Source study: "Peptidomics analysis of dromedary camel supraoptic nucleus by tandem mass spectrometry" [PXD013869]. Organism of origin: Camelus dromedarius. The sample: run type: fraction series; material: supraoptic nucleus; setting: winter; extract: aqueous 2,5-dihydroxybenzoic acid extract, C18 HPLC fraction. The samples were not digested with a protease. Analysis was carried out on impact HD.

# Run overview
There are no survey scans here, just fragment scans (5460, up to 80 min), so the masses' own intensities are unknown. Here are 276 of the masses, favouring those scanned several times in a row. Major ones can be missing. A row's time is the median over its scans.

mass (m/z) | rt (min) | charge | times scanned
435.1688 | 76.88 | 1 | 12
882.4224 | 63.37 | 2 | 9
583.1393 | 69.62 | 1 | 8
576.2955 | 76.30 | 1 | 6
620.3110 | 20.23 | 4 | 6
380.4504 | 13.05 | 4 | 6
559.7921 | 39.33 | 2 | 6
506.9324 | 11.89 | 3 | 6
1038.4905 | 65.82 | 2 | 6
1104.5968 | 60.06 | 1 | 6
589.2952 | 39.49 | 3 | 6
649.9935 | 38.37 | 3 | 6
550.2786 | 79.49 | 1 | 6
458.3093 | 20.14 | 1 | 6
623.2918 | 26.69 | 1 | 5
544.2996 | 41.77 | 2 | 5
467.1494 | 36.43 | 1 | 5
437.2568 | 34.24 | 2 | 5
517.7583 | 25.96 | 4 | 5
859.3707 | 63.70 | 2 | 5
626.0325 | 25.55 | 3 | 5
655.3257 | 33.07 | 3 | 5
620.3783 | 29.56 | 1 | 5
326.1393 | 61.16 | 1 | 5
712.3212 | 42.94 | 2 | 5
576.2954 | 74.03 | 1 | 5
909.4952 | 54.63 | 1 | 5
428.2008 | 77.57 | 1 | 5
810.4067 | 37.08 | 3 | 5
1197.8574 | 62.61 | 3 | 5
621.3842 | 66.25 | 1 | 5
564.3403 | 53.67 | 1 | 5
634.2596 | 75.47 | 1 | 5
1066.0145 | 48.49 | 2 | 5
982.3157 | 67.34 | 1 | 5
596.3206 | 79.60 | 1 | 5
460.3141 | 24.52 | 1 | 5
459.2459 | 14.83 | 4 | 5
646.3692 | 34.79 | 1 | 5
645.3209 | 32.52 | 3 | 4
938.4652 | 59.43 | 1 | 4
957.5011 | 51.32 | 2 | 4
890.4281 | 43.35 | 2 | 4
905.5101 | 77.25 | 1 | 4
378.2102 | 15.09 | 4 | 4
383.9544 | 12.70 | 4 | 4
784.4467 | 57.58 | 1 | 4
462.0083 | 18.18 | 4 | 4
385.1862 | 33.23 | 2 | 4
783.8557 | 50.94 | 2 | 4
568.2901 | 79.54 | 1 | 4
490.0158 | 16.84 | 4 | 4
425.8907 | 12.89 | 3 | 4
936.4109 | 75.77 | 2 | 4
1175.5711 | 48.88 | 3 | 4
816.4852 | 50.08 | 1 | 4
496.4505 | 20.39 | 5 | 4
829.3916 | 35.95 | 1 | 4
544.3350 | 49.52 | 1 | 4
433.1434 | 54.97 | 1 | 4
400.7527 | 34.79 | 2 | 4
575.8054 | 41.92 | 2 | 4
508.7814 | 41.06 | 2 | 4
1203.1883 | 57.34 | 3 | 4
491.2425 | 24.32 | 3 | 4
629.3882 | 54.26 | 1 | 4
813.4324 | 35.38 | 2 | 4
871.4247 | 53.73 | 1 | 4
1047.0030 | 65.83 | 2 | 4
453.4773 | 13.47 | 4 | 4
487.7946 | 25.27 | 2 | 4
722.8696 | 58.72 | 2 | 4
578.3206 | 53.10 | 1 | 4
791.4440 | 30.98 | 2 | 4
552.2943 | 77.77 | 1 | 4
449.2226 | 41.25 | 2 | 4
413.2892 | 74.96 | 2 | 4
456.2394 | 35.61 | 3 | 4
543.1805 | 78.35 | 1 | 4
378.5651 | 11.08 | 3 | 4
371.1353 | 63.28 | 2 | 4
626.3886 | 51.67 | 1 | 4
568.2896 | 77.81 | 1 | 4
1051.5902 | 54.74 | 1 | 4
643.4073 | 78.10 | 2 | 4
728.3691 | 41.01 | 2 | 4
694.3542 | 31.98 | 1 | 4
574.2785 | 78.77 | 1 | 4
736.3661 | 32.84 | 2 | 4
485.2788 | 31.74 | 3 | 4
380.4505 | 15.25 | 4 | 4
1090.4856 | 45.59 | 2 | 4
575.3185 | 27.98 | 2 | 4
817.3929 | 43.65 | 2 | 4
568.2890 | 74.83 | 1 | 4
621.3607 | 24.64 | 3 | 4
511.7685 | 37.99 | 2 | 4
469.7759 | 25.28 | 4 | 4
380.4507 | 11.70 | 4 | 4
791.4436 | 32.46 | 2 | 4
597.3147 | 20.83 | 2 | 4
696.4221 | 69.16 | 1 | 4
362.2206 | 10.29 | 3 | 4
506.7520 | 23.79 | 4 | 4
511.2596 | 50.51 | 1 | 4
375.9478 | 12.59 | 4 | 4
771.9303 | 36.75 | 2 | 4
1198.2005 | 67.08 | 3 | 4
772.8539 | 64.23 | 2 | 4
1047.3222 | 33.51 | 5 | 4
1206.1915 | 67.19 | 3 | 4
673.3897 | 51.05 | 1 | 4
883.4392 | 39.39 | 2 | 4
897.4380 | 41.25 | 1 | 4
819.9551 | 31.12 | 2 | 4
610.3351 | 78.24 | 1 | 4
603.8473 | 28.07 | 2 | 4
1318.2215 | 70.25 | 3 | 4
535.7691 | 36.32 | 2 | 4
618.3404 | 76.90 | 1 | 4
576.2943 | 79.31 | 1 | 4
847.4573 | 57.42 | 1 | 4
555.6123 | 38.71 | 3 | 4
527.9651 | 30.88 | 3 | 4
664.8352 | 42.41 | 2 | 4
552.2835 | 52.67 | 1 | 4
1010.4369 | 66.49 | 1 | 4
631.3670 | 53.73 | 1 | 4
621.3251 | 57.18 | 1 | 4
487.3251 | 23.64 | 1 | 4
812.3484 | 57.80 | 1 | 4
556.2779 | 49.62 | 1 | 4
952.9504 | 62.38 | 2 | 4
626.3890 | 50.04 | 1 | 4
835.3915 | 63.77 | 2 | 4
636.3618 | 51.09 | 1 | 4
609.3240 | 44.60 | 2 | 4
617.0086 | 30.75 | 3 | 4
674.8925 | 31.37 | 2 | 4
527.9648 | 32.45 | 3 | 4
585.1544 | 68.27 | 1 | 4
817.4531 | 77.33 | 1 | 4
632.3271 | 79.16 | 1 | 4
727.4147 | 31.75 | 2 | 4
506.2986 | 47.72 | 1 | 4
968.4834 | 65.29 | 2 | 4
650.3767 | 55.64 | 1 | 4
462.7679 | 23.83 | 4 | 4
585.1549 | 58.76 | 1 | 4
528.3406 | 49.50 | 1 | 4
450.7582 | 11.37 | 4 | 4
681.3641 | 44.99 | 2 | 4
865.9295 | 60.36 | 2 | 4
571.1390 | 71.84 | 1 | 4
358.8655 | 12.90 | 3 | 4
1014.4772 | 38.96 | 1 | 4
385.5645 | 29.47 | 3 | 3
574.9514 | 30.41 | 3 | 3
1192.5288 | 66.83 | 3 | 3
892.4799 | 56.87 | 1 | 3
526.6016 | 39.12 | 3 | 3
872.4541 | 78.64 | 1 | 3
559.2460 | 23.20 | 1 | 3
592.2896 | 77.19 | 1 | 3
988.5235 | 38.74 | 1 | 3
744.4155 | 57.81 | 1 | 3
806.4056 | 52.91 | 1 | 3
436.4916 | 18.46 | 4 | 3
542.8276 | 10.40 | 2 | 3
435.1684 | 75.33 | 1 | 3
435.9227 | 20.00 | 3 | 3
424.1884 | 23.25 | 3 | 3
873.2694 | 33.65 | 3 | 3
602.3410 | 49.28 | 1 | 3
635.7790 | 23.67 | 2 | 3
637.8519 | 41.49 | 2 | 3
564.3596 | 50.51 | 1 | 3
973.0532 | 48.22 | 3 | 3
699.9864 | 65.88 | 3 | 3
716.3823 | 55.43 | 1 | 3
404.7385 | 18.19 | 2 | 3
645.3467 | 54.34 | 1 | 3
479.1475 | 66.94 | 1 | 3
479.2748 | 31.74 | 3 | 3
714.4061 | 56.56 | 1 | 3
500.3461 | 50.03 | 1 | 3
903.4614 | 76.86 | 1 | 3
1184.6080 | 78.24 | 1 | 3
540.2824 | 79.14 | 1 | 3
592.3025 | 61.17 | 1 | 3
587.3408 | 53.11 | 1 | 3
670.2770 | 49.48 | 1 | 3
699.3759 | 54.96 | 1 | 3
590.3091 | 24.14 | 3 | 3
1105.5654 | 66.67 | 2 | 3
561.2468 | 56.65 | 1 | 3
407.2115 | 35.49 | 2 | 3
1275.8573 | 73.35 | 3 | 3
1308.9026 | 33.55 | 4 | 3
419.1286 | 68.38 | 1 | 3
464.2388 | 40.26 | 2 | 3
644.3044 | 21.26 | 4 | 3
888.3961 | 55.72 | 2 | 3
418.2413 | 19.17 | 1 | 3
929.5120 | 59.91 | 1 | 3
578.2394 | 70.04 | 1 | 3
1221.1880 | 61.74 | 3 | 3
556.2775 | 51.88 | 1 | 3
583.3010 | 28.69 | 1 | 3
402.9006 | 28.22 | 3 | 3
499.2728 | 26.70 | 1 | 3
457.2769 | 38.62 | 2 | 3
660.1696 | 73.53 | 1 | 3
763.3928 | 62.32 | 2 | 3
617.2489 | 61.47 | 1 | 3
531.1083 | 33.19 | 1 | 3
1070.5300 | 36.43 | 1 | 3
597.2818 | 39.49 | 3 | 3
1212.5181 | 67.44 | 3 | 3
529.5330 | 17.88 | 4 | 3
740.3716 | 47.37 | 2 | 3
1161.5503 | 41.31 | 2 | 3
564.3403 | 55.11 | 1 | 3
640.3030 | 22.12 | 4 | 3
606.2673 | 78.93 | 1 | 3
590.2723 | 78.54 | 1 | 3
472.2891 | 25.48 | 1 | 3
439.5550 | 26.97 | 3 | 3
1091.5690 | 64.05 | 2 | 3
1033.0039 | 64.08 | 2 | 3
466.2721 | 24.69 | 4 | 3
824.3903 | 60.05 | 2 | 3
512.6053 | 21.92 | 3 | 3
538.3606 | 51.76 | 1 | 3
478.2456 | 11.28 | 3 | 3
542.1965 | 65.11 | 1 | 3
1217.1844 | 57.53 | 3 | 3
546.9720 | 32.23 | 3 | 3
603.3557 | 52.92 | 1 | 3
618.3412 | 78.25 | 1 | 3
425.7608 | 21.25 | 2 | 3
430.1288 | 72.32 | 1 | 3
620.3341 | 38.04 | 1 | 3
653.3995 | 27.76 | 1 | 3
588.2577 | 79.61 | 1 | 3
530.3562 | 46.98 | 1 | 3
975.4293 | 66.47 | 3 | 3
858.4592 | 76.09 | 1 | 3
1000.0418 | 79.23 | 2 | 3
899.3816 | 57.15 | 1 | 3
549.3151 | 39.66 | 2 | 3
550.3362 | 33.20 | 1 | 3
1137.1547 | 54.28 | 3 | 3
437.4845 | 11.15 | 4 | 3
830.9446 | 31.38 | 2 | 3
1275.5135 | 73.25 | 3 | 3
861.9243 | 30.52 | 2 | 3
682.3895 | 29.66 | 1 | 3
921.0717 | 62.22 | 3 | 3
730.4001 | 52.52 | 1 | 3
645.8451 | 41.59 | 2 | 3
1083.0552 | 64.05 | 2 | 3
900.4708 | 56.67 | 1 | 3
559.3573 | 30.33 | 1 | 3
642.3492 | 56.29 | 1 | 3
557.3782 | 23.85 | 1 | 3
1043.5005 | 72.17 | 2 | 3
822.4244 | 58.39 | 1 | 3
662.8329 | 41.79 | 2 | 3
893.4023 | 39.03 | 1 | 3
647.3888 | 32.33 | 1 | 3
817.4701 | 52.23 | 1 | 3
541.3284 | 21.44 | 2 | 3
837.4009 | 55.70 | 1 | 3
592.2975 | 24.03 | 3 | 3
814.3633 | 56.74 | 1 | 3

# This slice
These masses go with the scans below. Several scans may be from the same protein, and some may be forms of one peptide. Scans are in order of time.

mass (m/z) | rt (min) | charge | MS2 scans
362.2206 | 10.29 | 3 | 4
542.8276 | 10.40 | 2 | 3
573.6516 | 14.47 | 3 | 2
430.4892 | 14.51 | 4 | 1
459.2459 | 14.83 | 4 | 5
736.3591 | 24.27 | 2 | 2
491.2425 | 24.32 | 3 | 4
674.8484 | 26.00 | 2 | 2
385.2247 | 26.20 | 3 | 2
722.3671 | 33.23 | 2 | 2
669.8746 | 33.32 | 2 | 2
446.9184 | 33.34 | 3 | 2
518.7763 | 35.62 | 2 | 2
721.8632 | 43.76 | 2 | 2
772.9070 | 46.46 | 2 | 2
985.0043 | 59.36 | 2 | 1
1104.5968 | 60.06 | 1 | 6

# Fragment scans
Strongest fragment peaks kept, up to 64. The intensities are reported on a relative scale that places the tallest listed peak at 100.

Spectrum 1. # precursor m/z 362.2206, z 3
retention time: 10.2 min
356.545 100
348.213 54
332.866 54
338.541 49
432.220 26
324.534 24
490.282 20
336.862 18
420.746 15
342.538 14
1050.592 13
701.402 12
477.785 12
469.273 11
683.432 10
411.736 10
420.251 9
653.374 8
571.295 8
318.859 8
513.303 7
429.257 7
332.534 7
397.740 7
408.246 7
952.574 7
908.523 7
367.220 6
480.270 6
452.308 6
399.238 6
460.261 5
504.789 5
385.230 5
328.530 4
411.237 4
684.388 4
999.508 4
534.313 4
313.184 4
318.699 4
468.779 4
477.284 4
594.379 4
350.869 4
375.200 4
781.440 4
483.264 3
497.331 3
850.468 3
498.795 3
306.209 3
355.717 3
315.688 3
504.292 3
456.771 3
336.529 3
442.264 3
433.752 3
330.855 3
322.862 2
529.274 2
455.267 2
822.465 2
Interpreted peaks: 375.200 [y3], 432.220 [y4], 701.402 [y6], 429.257 [y7^2], 338.541 [y8^3], 497.331 [b4], 420.251 [b7^2], 571.295 [y5-NH3], 420.746 [y7-NH3^2], 498.795 [y8-NH3^2], 367.220 [b3-NH3], 822.465 [b7-NH3], 411.736 [b7-NH3^2], 356.545 [parent-NH3^3]
Hits:
1. ARRIRGERA (confidence 0.99)

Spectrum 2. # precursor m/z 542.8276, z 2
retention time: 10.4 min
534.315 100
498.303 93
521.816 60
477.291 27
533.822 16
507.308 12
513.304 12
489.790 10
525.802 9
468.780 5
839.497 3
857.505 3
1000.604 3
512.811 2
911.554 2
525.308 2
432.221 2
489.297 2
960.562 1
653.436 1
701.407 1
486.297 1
Interpreted peaks: 432.221 [y4], 701.407 [y6], 857.505 [y7], 507.308 [y8^2], 653.436 [b5], 839.497 [b7], 498.303 [b8^2], 489.297 [b8-H2O^2], 489.790 [b8-NH3^2], 533.822 [parent-H2O^2], 534.315 [parent-NH3^2]
Hits:
1. ARRIRGERA (confidence 0.99)

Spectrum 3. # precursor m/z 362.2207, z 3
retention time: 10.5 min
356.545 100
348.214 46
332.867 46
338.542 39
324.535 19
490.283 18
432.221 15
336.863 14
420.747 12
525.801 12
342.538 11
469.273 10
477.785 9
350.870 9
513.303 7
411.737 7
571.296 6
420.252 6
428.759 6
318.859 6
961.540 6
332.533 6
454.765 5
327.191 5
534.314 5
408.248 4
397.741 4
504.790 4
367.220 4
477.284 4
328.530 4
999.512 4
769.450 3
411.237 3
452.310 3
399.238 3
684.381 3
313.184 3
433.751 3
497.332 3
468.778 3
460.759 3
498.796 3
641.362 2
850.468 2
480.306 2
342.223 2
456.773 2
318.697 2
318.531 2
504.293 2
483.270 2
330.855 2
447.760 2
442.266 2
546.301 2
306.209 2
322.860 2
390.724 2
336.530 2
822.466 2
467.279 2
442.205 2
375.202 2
The same precursor as scan 1 and at about the same time. The peaks in common include that scan's b4, b7^2, y3, y4 and y8^3.
Interpreted peaks: 375.202 [y3], 432.221 [y4], 338.542 [y8^3], 497.332 [b4], 420.252 [b7^2], 571.296 [y5-NH3], 684.381 [y6-NH3], 420.747 [y7-NH3^2], 498.796 [y8-NH3^2], 367.220 [b3-NH3], 480.306 [b4-NH3], 822.466 [b7-NH3], 411.737 [b7-NH3^2], 356.545 [parent-NH3^3]
Hits:
1. ARRIRGERA (confidence 0.99)

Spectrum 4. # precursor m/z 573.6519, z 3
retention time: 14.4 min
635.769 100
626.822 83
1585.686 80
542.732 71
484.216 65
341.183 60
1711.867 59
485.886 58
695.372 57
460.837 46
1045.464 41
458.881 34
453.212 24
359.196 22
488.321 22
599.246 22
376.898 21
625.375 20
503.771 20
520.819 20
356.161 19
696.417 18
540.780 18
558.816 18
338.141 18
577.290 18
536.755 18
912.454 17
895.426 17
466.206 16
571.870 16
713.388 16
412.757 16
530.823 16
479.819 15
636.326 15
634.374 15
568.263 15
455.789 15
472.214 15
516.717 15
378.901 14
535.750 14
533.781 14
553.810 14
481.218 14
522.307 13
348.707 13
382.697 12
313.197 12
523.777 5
Interpreted peaks: 488.321 [y5], 625.375 [y6], 313.197 [y6^2], 696.417 [y7], 348.707 [y7^2], 412.757 [y8^2], 453.212 [b4], 895.426 [b9]
Hits:
1. DLSHGSAQVKAHGKKVG (confidence 0.90)

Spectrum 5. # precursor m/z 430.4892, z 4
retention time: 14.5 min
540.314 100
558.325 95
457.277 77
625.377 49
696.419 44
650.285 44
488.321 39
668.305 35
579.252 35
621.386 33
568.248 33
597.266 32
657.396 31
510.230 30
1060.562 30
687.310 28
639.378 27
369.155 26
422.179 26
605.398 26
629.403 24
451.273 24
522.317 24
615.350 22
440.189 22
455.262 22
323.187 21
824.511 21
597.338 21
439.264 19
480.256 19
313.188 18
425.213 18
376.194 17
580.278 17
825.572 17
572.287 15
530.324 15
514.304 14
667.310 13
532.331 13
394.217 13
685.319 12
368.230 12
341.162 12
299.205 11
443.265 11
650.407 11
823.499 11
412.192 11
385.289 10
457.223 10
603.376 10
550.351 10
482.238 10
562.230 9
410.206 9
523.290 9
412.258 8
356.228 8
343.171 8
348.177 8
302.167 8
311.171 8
Same neutral mass as scan 4, in a different charge state and at about the same time. The peaks in common include that scan's y5, y6, y6^2 and y7.
Interpreted peaks: 488.321 [y5], 625.377 [y6], 313.188 [y6^2], 696.419 [y7], 824.511 [y8], 510.230 [b5], 597.266 [b6], 668.305 [b7], 579.252 [b6-H2O], 650.285 [b7-H2O], 482.238 [a5], 356.228 [int QVK], 369.155 [int SHGS]
Hits:
1. DLSHGSAQVKAHGKKVG (confidence 0.90)

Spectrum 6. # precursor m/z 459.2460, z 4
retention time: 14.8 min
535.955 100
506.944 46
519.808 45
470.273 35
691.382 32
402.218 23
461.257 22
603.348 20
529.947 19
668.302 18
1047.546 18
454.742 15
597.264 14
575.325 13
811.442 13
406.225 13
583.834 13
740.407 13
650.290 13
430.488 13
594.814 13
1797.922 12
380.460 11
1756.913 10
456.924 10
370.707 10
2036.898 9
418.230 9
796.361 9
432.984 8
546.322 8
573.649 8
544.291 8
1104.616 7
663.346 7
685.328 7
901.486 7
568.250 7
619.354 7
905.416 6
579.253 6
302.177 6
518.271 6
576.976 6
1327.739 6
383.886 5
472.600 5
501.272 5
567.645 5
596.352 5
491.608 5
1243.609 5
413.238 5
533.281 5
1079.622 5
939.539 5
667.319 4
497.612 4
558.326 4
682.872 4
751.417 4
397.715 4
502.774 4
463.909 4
Against scan 4, this peptide measures about 115.02 Da heavier. Shifted by that mass, divided by the ion's charge: that scan's y5 to 603.348 (y6 here), y6 to 740.407 (y7 here), y6^2 to 370.707 (y7^2 here), y7 to 811.442 (y8 here), y7^2 to 406.225 (y8^2 here).
Interpreted peaks: 418.230 [y4], 546.322 [y5], 603.348 [y6], 302.177 [y6^2], 740.407 [y7], 370.707 [y7^2], 811.442 [y8], 406.225 [y8^2], 939.539 [y9], 470.273 [y9^2], 519.808 [y10^2], 583.834 [y11^2], 619.354 [y12^2], 413.238 [y12^3], 691.382 [y14^2], 461.257 [y14^3], 506.944 [y15^3], 380.460 [y15^4], 535.955 [y16^3], 402.218 [y16^4], 573.649 [y17^3], 430.488 [y17^4], 597.264 [b6], 668.302 [b7], 796.361 [b8], 567.645 [b17^3], 397.715 [y8-NH3^2], 575.325 [y11-NH3^2], 682.872 [y14-NH3^2], 579.253 [b6-H2O], 650.290 [b7-H2O], 454.742 [parent-H2O^4]
Hits:
1. DLSHGSAQVKAHGKKVGD (confidence 0.99)

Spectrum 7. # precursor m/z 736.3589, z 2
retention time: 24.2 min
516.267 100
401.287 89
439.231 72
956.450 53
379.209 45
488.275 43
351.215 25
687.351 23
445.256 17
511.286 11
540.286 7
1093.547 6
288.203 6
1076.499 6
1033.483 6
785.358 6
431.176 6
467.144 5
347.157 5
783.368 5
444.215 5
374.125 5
Interpreted peaks: 439.231 [y4], 540.286 [y5], 687.351 [y6], 956.450 [y9], 379.209 [b4], 516.267 [b5], 785.358 [b8], 1033.483 [b10], 351.215 [a4], 488.275 [a5]
Hits:
1. VAAHHPGDFTPSVH (confidence 0.90)

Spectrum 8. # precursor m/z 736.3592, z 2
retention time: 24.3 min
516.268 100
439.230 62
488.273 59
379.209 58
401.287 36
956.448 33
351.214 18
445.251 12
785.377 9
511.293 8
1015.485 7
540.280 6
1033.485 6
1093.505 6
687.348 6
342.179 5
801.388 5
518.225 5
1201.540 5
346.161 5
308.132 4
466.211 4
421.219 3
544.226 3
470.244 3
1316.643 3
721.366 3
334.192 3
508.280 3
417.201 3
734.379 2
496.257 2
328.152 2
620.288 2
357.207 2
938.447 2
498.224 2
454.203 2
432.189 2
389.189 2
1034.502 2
Same precursor as scan 7 and at about the same time. Recurring here: scan 7's b4, b5, b10, y4, y5, y6 and y9.
Interpreted peaks: 342.179 [y3], 439.230 [y4], 540.280 [y5], 687.348 [y6], 956.448 [y9], 1093.505 [y10], 379.209 [b4], 516.268 [b5], 785.377 [b8], 1033.485 [b10], 1316.643 [b13], 421.219 [y4-H2O], 938.447 [y9-H2O], 1015.485 [b10-H2O], 351.214 [a4], 488.273 [a5], 346.161 [int AHH], 417.201 [int AAHH], 518.225 [int PGDFT]
Hits:
1. VAAHHPGDFTPSVH (confidence 0.99)

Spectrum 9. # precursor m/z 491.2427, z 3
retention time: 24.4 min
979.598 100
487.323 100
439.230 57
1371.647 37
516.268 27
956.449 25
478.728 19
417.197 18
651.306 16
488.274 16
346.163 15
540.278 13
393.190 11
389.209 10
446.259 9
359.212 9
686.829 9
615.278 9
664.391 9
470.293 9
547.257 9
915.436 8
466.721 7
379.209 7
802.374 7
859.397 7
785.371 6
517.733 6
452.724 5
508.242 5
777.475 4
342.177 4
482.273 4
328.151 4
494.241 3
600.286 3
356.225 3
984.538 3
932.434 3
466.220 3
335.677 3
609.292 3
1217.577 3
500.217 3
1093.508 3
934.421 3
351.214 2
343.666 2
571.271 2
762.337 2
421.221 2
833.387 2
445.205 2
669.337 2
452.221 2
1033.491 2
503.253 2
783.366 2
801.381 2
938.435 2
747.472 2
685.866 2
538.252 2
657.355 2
The same neutral mass as scan 8, at another charge and at about the same time. Shared peaks include that scan's b5, b8, b10, y3, y4, y5, y9 and y10.
Interpreted peaks: 342.177 [y3], 439.230 [y4], 540.278 [y5], 802.374 [y7], 859.397 [y8], 956.449 [y9], 478.728 [y9^2], 1093.508 [y10], 547.257 [y10^2], 651.306 [y12^2], 686.829 [y13^2], 379.209 [b4], 516.268 [b5], 335.677 [b7^2], 785.371 [b8], 393.190 [b8^2], 932.434 [b9], 466.721 [b9^2], 1033.491 [b10], 1217.577 [b12], 609.292 [b12^2], 421.221 [y4-H2O], 669.337 [y6-H2O], 938.435 [y9-H2O], 538.252 [y10-H2O^2], 508.242 [b10-H2O^2], 600.286 [b12-H2O^2], 351.214 [a4], 488.274 [a5], 346.163 [int AHH], 417.197 [int AAHH], 615.278 [int PGDFTP]
Hits:
1. VAAHHPGDFTPSVH (confidence 0.99)

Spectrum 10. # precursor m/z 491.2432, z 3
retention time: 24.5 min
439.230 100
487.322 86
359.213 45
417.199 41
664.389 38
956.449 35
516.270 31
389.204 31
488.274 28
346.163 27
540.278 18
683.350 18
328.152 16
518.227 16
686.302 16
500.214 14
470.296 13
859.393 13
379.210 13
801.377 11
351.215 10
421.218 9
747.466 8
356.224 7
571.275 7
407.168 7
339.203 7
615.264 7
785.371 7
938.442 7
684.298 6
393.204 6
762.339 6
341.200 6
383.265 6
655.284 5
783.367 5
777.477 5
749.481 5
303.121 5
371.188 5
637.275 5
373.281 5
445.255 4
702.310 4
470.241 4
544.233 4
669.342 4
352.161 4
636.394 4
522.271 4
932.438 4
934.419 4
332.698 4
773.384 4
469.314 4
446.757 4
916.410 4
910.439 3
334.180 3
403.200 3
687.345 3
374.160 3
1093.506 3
Same precursor as scan 9 and at about the same time. The peaks in common include scan 9's b5, b8, b9, y4, y5, y8, y9 and y10.
Interpreted peaks: 439.230 [y4], 540.278 [y5], 687.345 [y6], 859.393 [y8], 956.449 [y9], 1093.506 [y10], 379.210 [b4], 516.270 [b5], 785.371 [b8], 932.438 [b9], 421.218 [y4-H2O], 522.271 [y5-H2O], 669.342 [y6-H2O], 938.442 [y9-H2O], 351.215 [a4], 488.274 [a5], 346.163 [int AHH], 407.168 [int HPGD], 417.199 [int AAHH], 518.227 [int PGDFT]
Hits:
1. VAAHHPGDFTPSVH (confidence 0.90)

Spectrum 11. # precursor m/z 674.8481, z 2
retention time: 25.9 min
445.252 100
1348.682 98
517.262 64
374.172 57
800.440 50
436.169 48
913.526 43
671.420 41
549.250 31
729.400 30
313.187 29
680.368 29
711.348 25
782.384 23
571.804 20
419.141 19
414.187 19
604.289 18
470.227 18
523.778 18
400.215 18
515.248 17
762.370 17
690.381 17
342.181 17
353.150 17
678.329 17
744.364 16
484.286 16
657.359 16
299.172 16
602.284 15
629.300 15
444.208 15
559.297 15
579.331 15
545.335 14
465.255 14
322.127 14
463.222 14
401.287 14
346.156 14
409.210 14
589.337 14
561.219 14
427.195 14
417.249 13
Interpreted peaks: 322.127 [y3], 436.169 [y4], 549.250 [y5], 374.172 [b3], 729.400 [b6], 800.440 [b7], 913.526 [b8], 571.804 [b10^2], 419.141 [y4-NH3], 602.284 [y6-H2O], 427.195 [b4-H2O], 1348.682 [parent], 299.172 [int ALN], 444.208 [int LNDT]
Hits:
1. PEFARKALNDTS (confidence 0.98)

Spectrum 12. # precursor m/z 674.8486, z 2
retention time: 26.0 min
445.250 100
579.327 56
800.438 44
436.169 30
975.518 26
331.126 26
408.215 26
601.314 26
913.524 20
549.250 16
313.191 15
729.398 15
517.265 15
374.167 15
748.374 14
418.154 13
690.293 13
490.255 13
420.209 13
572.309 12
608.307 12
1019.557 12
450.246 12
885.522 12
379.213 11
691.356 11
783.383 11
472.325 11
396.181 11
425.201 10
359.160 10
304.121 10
Same precursor as scan 11 and at about the same time. Recurring here: scan 11's b3, b6, b7, b8, y4 and y5.
Interpreted peaks: 436.169 [y4], 549.250 [y5], 748.374 [y7], 975.518 [y9], 374.167 [b3], 601.314 [b5], 729.398 [b6], 800.438 [b7], 913.524 [b8], 418.154 [y4-H2O], 885.522 [a8], 331.126 [int NDT]
Hits:
1. PEFARKALNDTS (confidence 0.90)

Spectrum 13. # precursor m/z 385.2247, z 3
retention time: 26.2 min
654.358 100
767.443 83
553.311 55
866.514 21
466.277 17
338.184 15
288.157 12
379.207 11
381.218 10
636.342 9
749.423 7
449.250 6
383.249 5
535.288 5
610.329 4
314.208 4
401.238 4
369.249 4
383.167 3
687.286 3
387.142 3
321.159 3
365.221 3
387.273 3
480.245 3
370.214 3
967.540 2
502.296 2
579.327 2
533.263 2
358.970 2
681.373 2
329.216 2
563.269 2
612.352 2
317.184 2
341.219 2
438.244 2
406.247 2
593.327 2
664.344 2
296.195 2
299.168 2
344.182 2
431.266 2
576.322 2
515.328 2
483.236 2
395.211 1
Interpreted peaks: 338.184 [y2], 466.277 [y3], 553.311 [y4], 654.358 [y5], 767.443 [y6], 866.514 [y7], 288.157 [b3], 321.159 [y2-NH3], 449.250 [y3-NH3], 636.342 [y5-H2O], 749.423 [y6-H2O], 296.195 [int TVL-H2O], 314.208 [int TVL], 317.184 [int TSK], 401.238 [int STVL], 480.245 [int TSKY]
Hits:
1. VSTVLTSKYR (confidence 0.99)

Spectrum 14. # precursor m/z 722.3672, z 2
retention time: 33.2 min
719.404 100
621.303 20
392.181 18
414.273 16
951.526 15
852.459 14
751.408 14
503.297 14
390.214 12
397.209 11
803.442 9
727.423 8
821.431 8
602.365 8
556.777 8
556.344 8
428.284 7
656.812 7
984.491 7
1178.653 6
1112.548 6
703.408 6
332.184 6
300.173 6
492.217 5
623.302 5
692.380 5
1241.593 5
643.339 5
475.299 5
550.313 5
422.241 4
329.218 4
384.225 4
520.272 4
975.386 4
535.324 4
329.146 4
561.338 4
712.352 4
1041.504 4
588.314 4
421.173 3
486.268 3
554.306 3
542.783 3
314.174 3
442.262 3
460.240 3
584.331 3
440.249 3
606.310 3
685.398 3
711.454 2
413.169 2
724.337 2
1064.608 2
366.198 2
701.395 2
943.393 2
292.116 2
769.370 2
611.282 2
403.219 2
Interpreted peaks: 332.184 [y3], 403.219 [y4], 460.240 [y5], 623.302 [y6], 550.313 [b6], 692.380 [b8], 821.431 [b9], 984.491 [b10], 1041.504 [b11], 1112.548 [b12], 556.777 [b12^2], 1241.593 [b13], 621.303 [b13^2], 656.812 [b14^2], 314.174 [y3-H2O], 329.146 [int GAEA], 421.173 [int AEYG]
Hits:
1. GKIGGHAAEYGAEAL (confidence 0.99)

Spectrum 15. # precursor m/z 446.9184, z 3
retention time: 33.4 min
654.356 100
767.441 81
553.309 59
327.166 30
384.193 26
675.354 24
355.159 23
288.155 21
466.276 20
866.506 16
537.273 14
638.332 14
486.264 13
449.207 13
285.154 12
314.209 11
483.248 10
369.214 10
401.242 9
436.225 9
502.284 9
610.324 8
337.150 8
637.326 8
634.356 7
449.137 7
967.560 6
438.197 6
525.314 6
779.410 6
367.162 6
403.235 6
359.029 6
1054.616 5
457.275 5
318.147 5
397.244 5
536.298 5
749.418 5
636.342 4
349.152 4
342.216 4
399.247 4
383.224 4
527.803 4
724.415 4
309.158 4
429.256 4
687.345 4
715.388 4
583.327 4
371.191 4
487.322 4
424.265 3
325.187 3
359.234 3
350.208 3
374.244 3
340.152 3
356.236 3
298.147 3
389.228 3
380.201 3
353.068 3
Compared with scan 13, this peptide measures about 185.08 Da heavier. Recurring here: scan 13's y3, y4, y5, y6 and y7.
Interpreted peaks: 466.276 [y3], 553.309 [y4], 654.356 [y5], 767.441 [y6], 866.506 [y7], 967.560 [y8], 527.803 [y9^2], 634.356 [y11^2], 285.154 [b3], 636.342 [y5-H2O], 637.326 [y5-NH3], 749.418 [y6-H2O], 355.159 [b4-NH3], 288.155 [int VST], 314.209 [int TVL], 401.242 [int STVL]
Hits:
1. ANVSTVLTSKYR (confidence 0.99)

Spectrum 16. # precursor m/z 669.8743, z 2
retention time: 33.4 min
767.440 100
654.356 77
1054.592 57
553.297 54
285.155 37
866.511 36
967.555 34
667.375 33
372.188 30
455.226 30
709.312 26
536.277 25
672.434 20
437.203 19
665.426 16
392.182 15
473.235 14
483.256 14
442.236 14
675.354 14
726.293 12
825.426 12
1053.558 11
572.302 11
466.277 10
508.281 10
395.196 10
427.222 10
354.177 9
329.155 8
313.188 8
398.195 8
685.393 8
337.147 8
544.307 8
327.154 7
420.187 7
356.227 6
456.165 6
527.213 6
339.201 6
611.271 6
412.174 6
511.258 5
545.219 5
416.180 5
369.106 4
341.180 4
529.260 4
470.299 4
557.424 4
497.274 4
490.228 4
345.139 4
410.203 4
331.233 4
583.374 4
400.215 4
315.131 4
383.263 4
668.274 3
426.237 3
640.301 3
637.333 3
Same neutral mass as scan 15, in a different charge state and at about the same time. The peaks in common include scan 15's b3, y3, y5, y6, y7 and y8.
Interpreted peaks: 466.277 [y3], 654.356 [y5], 767.440 [y6], 866.511 [y7], 967.555 [y8], 1054.592 [y9], 285.155 [b3], 372.188 [b4], 473.235 [b5], 572.302 [b6], 685.393 [b7], 536.277 [y4-NH3], 637.333 [y5-NH3], 354.177 [b4-H2O], 455.226 [b5-H2O], 667.375 [b7-H2O], 544.307 [a6]
Hits:
1. ANVSTVLTSKYR (confidence 0.99)

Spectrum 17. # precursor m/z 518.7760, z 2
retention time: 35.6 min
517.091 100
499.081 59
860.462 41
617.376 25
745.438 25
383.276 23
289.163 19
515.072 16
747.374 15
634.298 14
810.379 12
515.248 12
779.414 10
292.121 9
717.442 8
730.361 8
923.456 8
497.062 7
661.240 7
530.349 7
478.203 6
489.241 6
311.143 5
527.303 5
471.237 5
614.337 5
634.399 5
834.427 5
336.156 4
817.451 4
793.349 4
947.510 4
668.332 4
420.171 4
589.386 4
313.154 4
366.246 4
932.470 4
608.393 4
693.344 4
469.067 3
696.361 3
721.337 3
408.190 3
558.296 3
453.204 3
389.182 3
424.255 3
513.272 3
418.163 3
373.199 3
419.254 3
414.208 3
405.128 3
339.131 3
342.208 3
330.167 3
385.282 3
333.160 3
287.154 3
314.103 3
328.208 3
Interpreted peaks: 420.171 [y4], 810.379 [y7], 923.456 [y8], 383.276 [b3], 530.349 [b4], 617.376 [b5], 745.438 [b6], 860.462 [b7], 947.510 [b8], 793.349 [y7-NH3], 366.246 [b3-NH3], 589.386 [a5], 717.442 [a6]
Hits:
1. LLRFSQDSA (confidence 0.99)

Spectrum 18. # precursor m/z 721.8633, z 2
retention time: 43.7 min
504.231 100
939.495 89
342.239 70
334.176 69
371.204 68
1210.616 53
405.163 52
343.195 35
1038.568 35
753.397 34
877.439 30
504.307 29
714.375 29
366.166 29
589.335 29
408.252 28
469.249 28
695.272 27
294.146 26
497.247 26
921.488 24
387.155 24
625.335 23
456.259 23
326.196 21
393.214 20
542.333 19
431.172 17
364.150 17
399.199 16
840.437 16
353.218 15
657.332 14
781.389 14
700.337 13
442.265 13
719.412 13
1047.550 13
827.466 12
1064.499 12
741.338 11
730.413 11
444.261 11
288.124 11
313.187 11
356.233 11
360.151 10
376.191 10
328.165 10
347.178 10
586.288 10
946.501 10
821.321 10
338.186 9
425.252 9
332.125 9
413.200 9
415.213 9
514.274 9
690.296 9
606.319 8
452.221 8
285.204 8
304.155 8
Interpreted peaks: 405.163 [y4], 504.231 [y5], 946.501 [y9], 334.176 [b3], 497.247 [b4], 625.335 [b5], 753.397 [b6], 840.437 [b7], 939.495 [b8], 1038.568 [b9], 1210.616 [b11], 387.155 [y4-H2O], 921.488 [b8-H2O], 469.249 [a4]
Hits:
1. YGLYKQSVVGDVD (confidence 0.99)

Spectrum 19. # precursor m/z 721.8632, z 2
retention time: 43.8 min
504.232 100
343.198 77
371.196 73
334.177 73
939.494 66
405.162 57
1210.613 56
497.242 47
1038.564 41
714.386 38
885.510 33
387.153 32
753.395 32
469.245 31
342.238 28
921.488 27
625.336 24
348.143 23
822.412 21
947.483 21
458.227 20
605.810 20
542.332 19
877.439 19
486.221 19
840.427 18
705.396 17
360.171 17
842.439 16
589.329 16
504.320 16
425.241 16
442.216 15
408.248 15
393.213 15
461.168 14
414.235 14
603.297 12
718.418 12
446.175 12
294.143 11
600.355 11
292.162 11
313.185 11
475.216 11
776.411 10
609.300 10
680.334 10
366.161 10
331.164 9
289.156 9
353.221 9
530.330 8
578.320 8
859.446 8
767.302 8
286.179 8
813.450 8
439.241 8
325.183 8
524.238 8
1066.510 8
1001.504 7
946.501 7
The same precursor as scan 18 and at about the same time. Shared peaks include scan 18's b5, b6, b7, b8, b9, b11, y4 and y5.
Interpreted peaks: 348.143 [y3], 405.162 [y4], 504.232 [y5], 603.297 [y6], 334.177 [b3], 497.242 [b4], 625.336 [b5], 753.395 [b6], 840.427 [b7], 939.494 [b8], 1038.564 [b9], 1210.613 [b11], 605.810 [b11^2], 387.153 [y4-H2O], 486.221 [y5-H2O], 822.412 [b7-H2O], 921.488 [b8-H2O], 469.245 [a4], 286.179 [int SVV], 343.198 [int SVVG], 371.196 [int VVGD], 414.235 [int QSVV]
Hits:
1. YGLYKQSVVGDVD (confidence 0.99)

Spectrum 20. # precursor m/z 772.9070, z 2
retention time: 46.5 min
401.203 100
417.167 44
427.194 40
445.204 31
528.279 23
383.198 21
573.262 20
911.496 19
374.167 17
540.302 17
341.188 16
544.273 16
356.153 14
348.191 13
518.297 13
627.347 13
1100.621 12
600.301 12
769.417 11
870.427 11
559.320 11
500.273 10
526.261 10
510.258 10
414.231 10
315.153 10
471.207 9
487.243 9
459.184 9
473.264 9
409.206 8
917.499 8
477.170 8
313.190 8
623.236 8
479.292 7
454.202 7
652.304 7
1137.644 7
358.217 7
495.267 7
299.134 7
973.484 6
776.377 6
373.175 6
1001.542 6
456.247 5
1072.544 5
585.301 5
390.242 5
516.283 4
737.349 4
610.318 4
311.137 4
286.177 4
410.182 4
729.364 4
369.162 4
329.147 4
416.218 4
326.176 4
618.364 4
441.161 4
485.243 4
Interpreted peaks: 473.264 [y4], 1001.542 [y9], 1100.621 [y10], 374.167 [b4], 445.204 [b5], 544.273 [b6], 973.484 [b10], 487.243 [b10^2], 1072.544 [b11], 456.247 [y4-NH3], 356.153 [b4-H2O], 427.194 [b5-H2O], 526.261 [b6-H2O], 516.283 [a6], 373.175 [int SAVD]
Hits:
1. SAQSAVDGRTVNLNL (confidence 0.90)

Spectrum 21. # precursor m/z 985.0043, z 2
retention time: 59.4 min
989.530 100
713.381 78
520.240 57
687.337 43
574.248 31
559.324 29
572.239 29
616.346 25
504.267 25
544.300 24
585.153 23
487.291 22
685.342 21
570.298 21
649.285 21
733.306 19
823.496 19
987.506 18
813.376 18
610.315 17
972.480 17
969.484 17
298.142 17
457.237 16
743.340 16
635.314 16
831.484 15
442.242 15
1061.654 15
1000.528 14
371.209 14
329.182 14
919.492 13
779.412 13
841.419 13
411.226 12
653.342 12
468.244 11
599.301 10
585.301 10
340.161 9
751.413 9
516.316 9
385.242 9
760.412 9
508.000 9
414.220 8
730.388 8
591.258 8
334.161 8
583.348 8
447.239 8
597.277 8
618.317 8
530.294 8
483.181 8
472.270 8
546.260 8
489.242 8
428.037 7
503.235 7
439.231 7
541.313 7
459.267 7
Interpreted peaks: 334.161 [y3], 447.239 [y4], 504.267 [y5], 1000.528 [y10], 329.182 [b3], 457.237 [b4], 585.301 [b5], 841.419 [b7], 969.484 [b8], 439.231 [b4-H2O]
Hits:
1. SLQQQQQQPQGTLGLSDL (confidence 0.90)

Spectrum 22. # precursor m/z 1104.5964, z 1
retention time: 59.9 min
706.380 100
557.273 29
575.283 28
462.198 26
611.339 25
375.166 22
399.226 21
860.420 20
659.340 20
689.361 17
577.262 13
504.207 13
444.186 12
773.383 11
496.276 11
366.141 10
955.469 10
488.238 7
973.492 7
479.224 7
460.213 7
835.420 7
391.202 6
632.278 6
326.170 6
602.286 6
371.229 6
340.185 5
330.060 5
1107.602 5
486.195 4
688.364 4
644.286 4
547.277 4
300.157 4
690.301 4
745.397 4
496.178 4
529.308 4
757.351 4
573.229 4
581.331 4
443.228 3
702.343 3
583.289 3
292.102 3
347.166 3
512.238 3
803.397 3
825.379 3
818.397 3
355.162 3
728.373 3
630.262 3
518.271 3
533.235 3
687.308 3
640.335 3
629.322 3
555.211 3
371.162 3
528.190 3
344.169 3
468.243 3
Interpreted peaks: 706.380 [y6], 835.420 [y7], 399.226 [b4], 496.276 [b5], 659.340 [b6], 773.383 [b7], 860.420 [b8], 973.492 [b9], 688.364 [y6-H2O], 689.361 [y6-NH3], 818.397 [y7-NH3], 371.229 [a4], 326.170 [int VEP], 375.166 [int PYN], 462.198 [int PYNS], 504.207 [int EPYN], 575.283 [int PYNSI]
Hits:
1. AVVEPYNSIL (confidence 0.99)

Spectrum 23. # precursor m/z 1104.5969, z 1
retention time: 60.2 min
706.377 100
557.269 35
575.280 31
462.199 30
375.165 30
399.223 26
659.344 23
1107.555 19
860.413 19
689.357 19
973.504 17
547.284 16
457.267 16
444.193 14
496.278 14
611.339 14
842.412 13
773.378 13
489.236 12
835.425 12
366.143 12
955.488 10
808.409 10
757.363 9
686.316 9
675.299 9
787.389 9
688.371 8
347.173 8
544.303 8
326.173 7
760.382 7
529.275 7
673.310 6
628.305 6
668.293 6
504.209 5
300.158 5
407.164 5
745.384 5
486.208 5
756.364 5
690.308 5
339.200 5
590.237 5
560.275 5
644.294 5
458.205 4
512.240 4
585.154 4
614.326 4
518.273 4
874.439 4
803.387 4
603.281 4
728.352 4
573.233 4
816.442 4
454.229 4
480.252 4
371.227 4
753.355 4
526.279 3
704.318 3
The same precursor as scan 22 and at about the same time. The peaks in common include that scan's b4, b5, b6, b7, b8, b9, y6 and y7.
Interpreted peaks: 706.377 [y6], 835.425 [y7], 399.223 [b4], 496.278 [b5], 659.344 [b6], 773.378 [b7], 860.413 [b8], 973.504 [b9], 688.371 [y6-H2O], 689.357 [y6-NH3], 756.364 [b7-NH3], 842.412 [b8-H2O], 955.488 [b9-H2O], 371.227 [a4], 745.384 [a7], 326.173 [int VEP], 375.165 [int PYN], 462.199 [int PYNS], 489.236 [int VEPY], 504.209 [int EPYN], 575.280 [int PYNSI]
Hits:
1. AVVEPYNSIL (confidence 0.99)

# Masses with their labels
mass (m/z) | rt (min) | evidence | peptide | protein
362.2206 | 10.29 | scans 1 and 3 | ARRIRGERA | Histone H3
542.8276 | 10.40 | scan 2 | ARRIRGERA | Histone H3
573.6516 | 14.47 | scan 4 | DLSHGSAQVKAHGKKVG | HBA (or a close relative)
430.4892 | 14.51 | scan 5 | DLSHGSAQVKAHGKKVG | HBA (or a close relative)
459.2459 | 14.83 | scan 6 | DLSHGSAQVKAHGKKVGD | HBA (or a close relative)
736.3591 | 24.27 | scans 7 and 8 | VAAHHPGDFTPSVH | HBA (or a close relative)
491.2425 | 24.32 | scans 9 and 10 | VAAHHPGDFTPSVH | HBA (or a close relative)
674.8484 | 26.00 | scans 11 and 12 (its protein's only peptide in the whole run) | PEFARKALNDTS | Spermidine synthase (A0A5N4DBJ0) (rests on one peptide)
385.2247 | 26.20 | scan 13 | VSTVLTSKYR | HBA (or a close relative)
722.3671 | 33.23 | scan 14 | GKIGGHAAEYGAEAL | HBA (or a close relative)
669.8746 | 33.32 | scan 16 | ANVSTVLTSKYR | HBA (or a close relative)
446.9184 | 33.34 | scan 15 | ANVSTVLTSKYR | HBA (or a close relative)
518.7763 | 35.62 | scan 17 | LLRFSQDSA | Cytosol aminopeptidase (A0A5N4EF31)
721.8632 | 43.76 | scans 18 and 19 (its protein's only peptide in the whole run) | YGLYKQSVVGDVD | Acyl-CoA-binding domain-containing protein 7 (A0A5N4C4S9) (rests on one peptide)
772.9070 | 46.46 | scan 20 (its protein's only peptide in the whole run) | SAQSAVDGRTVNLNL | Rho-related GTP-binding protein RhoG (A0A5N4DPA4) (rests on one peptide)
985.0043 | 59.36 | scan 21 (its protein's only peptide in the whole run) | SLQQQQQQPQGTLGLSDL | Ubiquitin carboxyl-terminal hydrolase (A0A5N4CNN0) (rests on one peptide)
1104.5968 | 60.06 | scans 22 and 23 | AVVEPYNSIL | Tubulin alpha chain (A0A5N4C9S6)

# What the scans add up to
- Scans 4, 5, 6, 7, 8, 9, 10, 13, 14, 15 and 16: 6 peptides of Hemoglobin subunit alpha (HBA, P63106). These scans cover residues 15-29, 47-64, 109-122 and 130-141 of its 141 residues.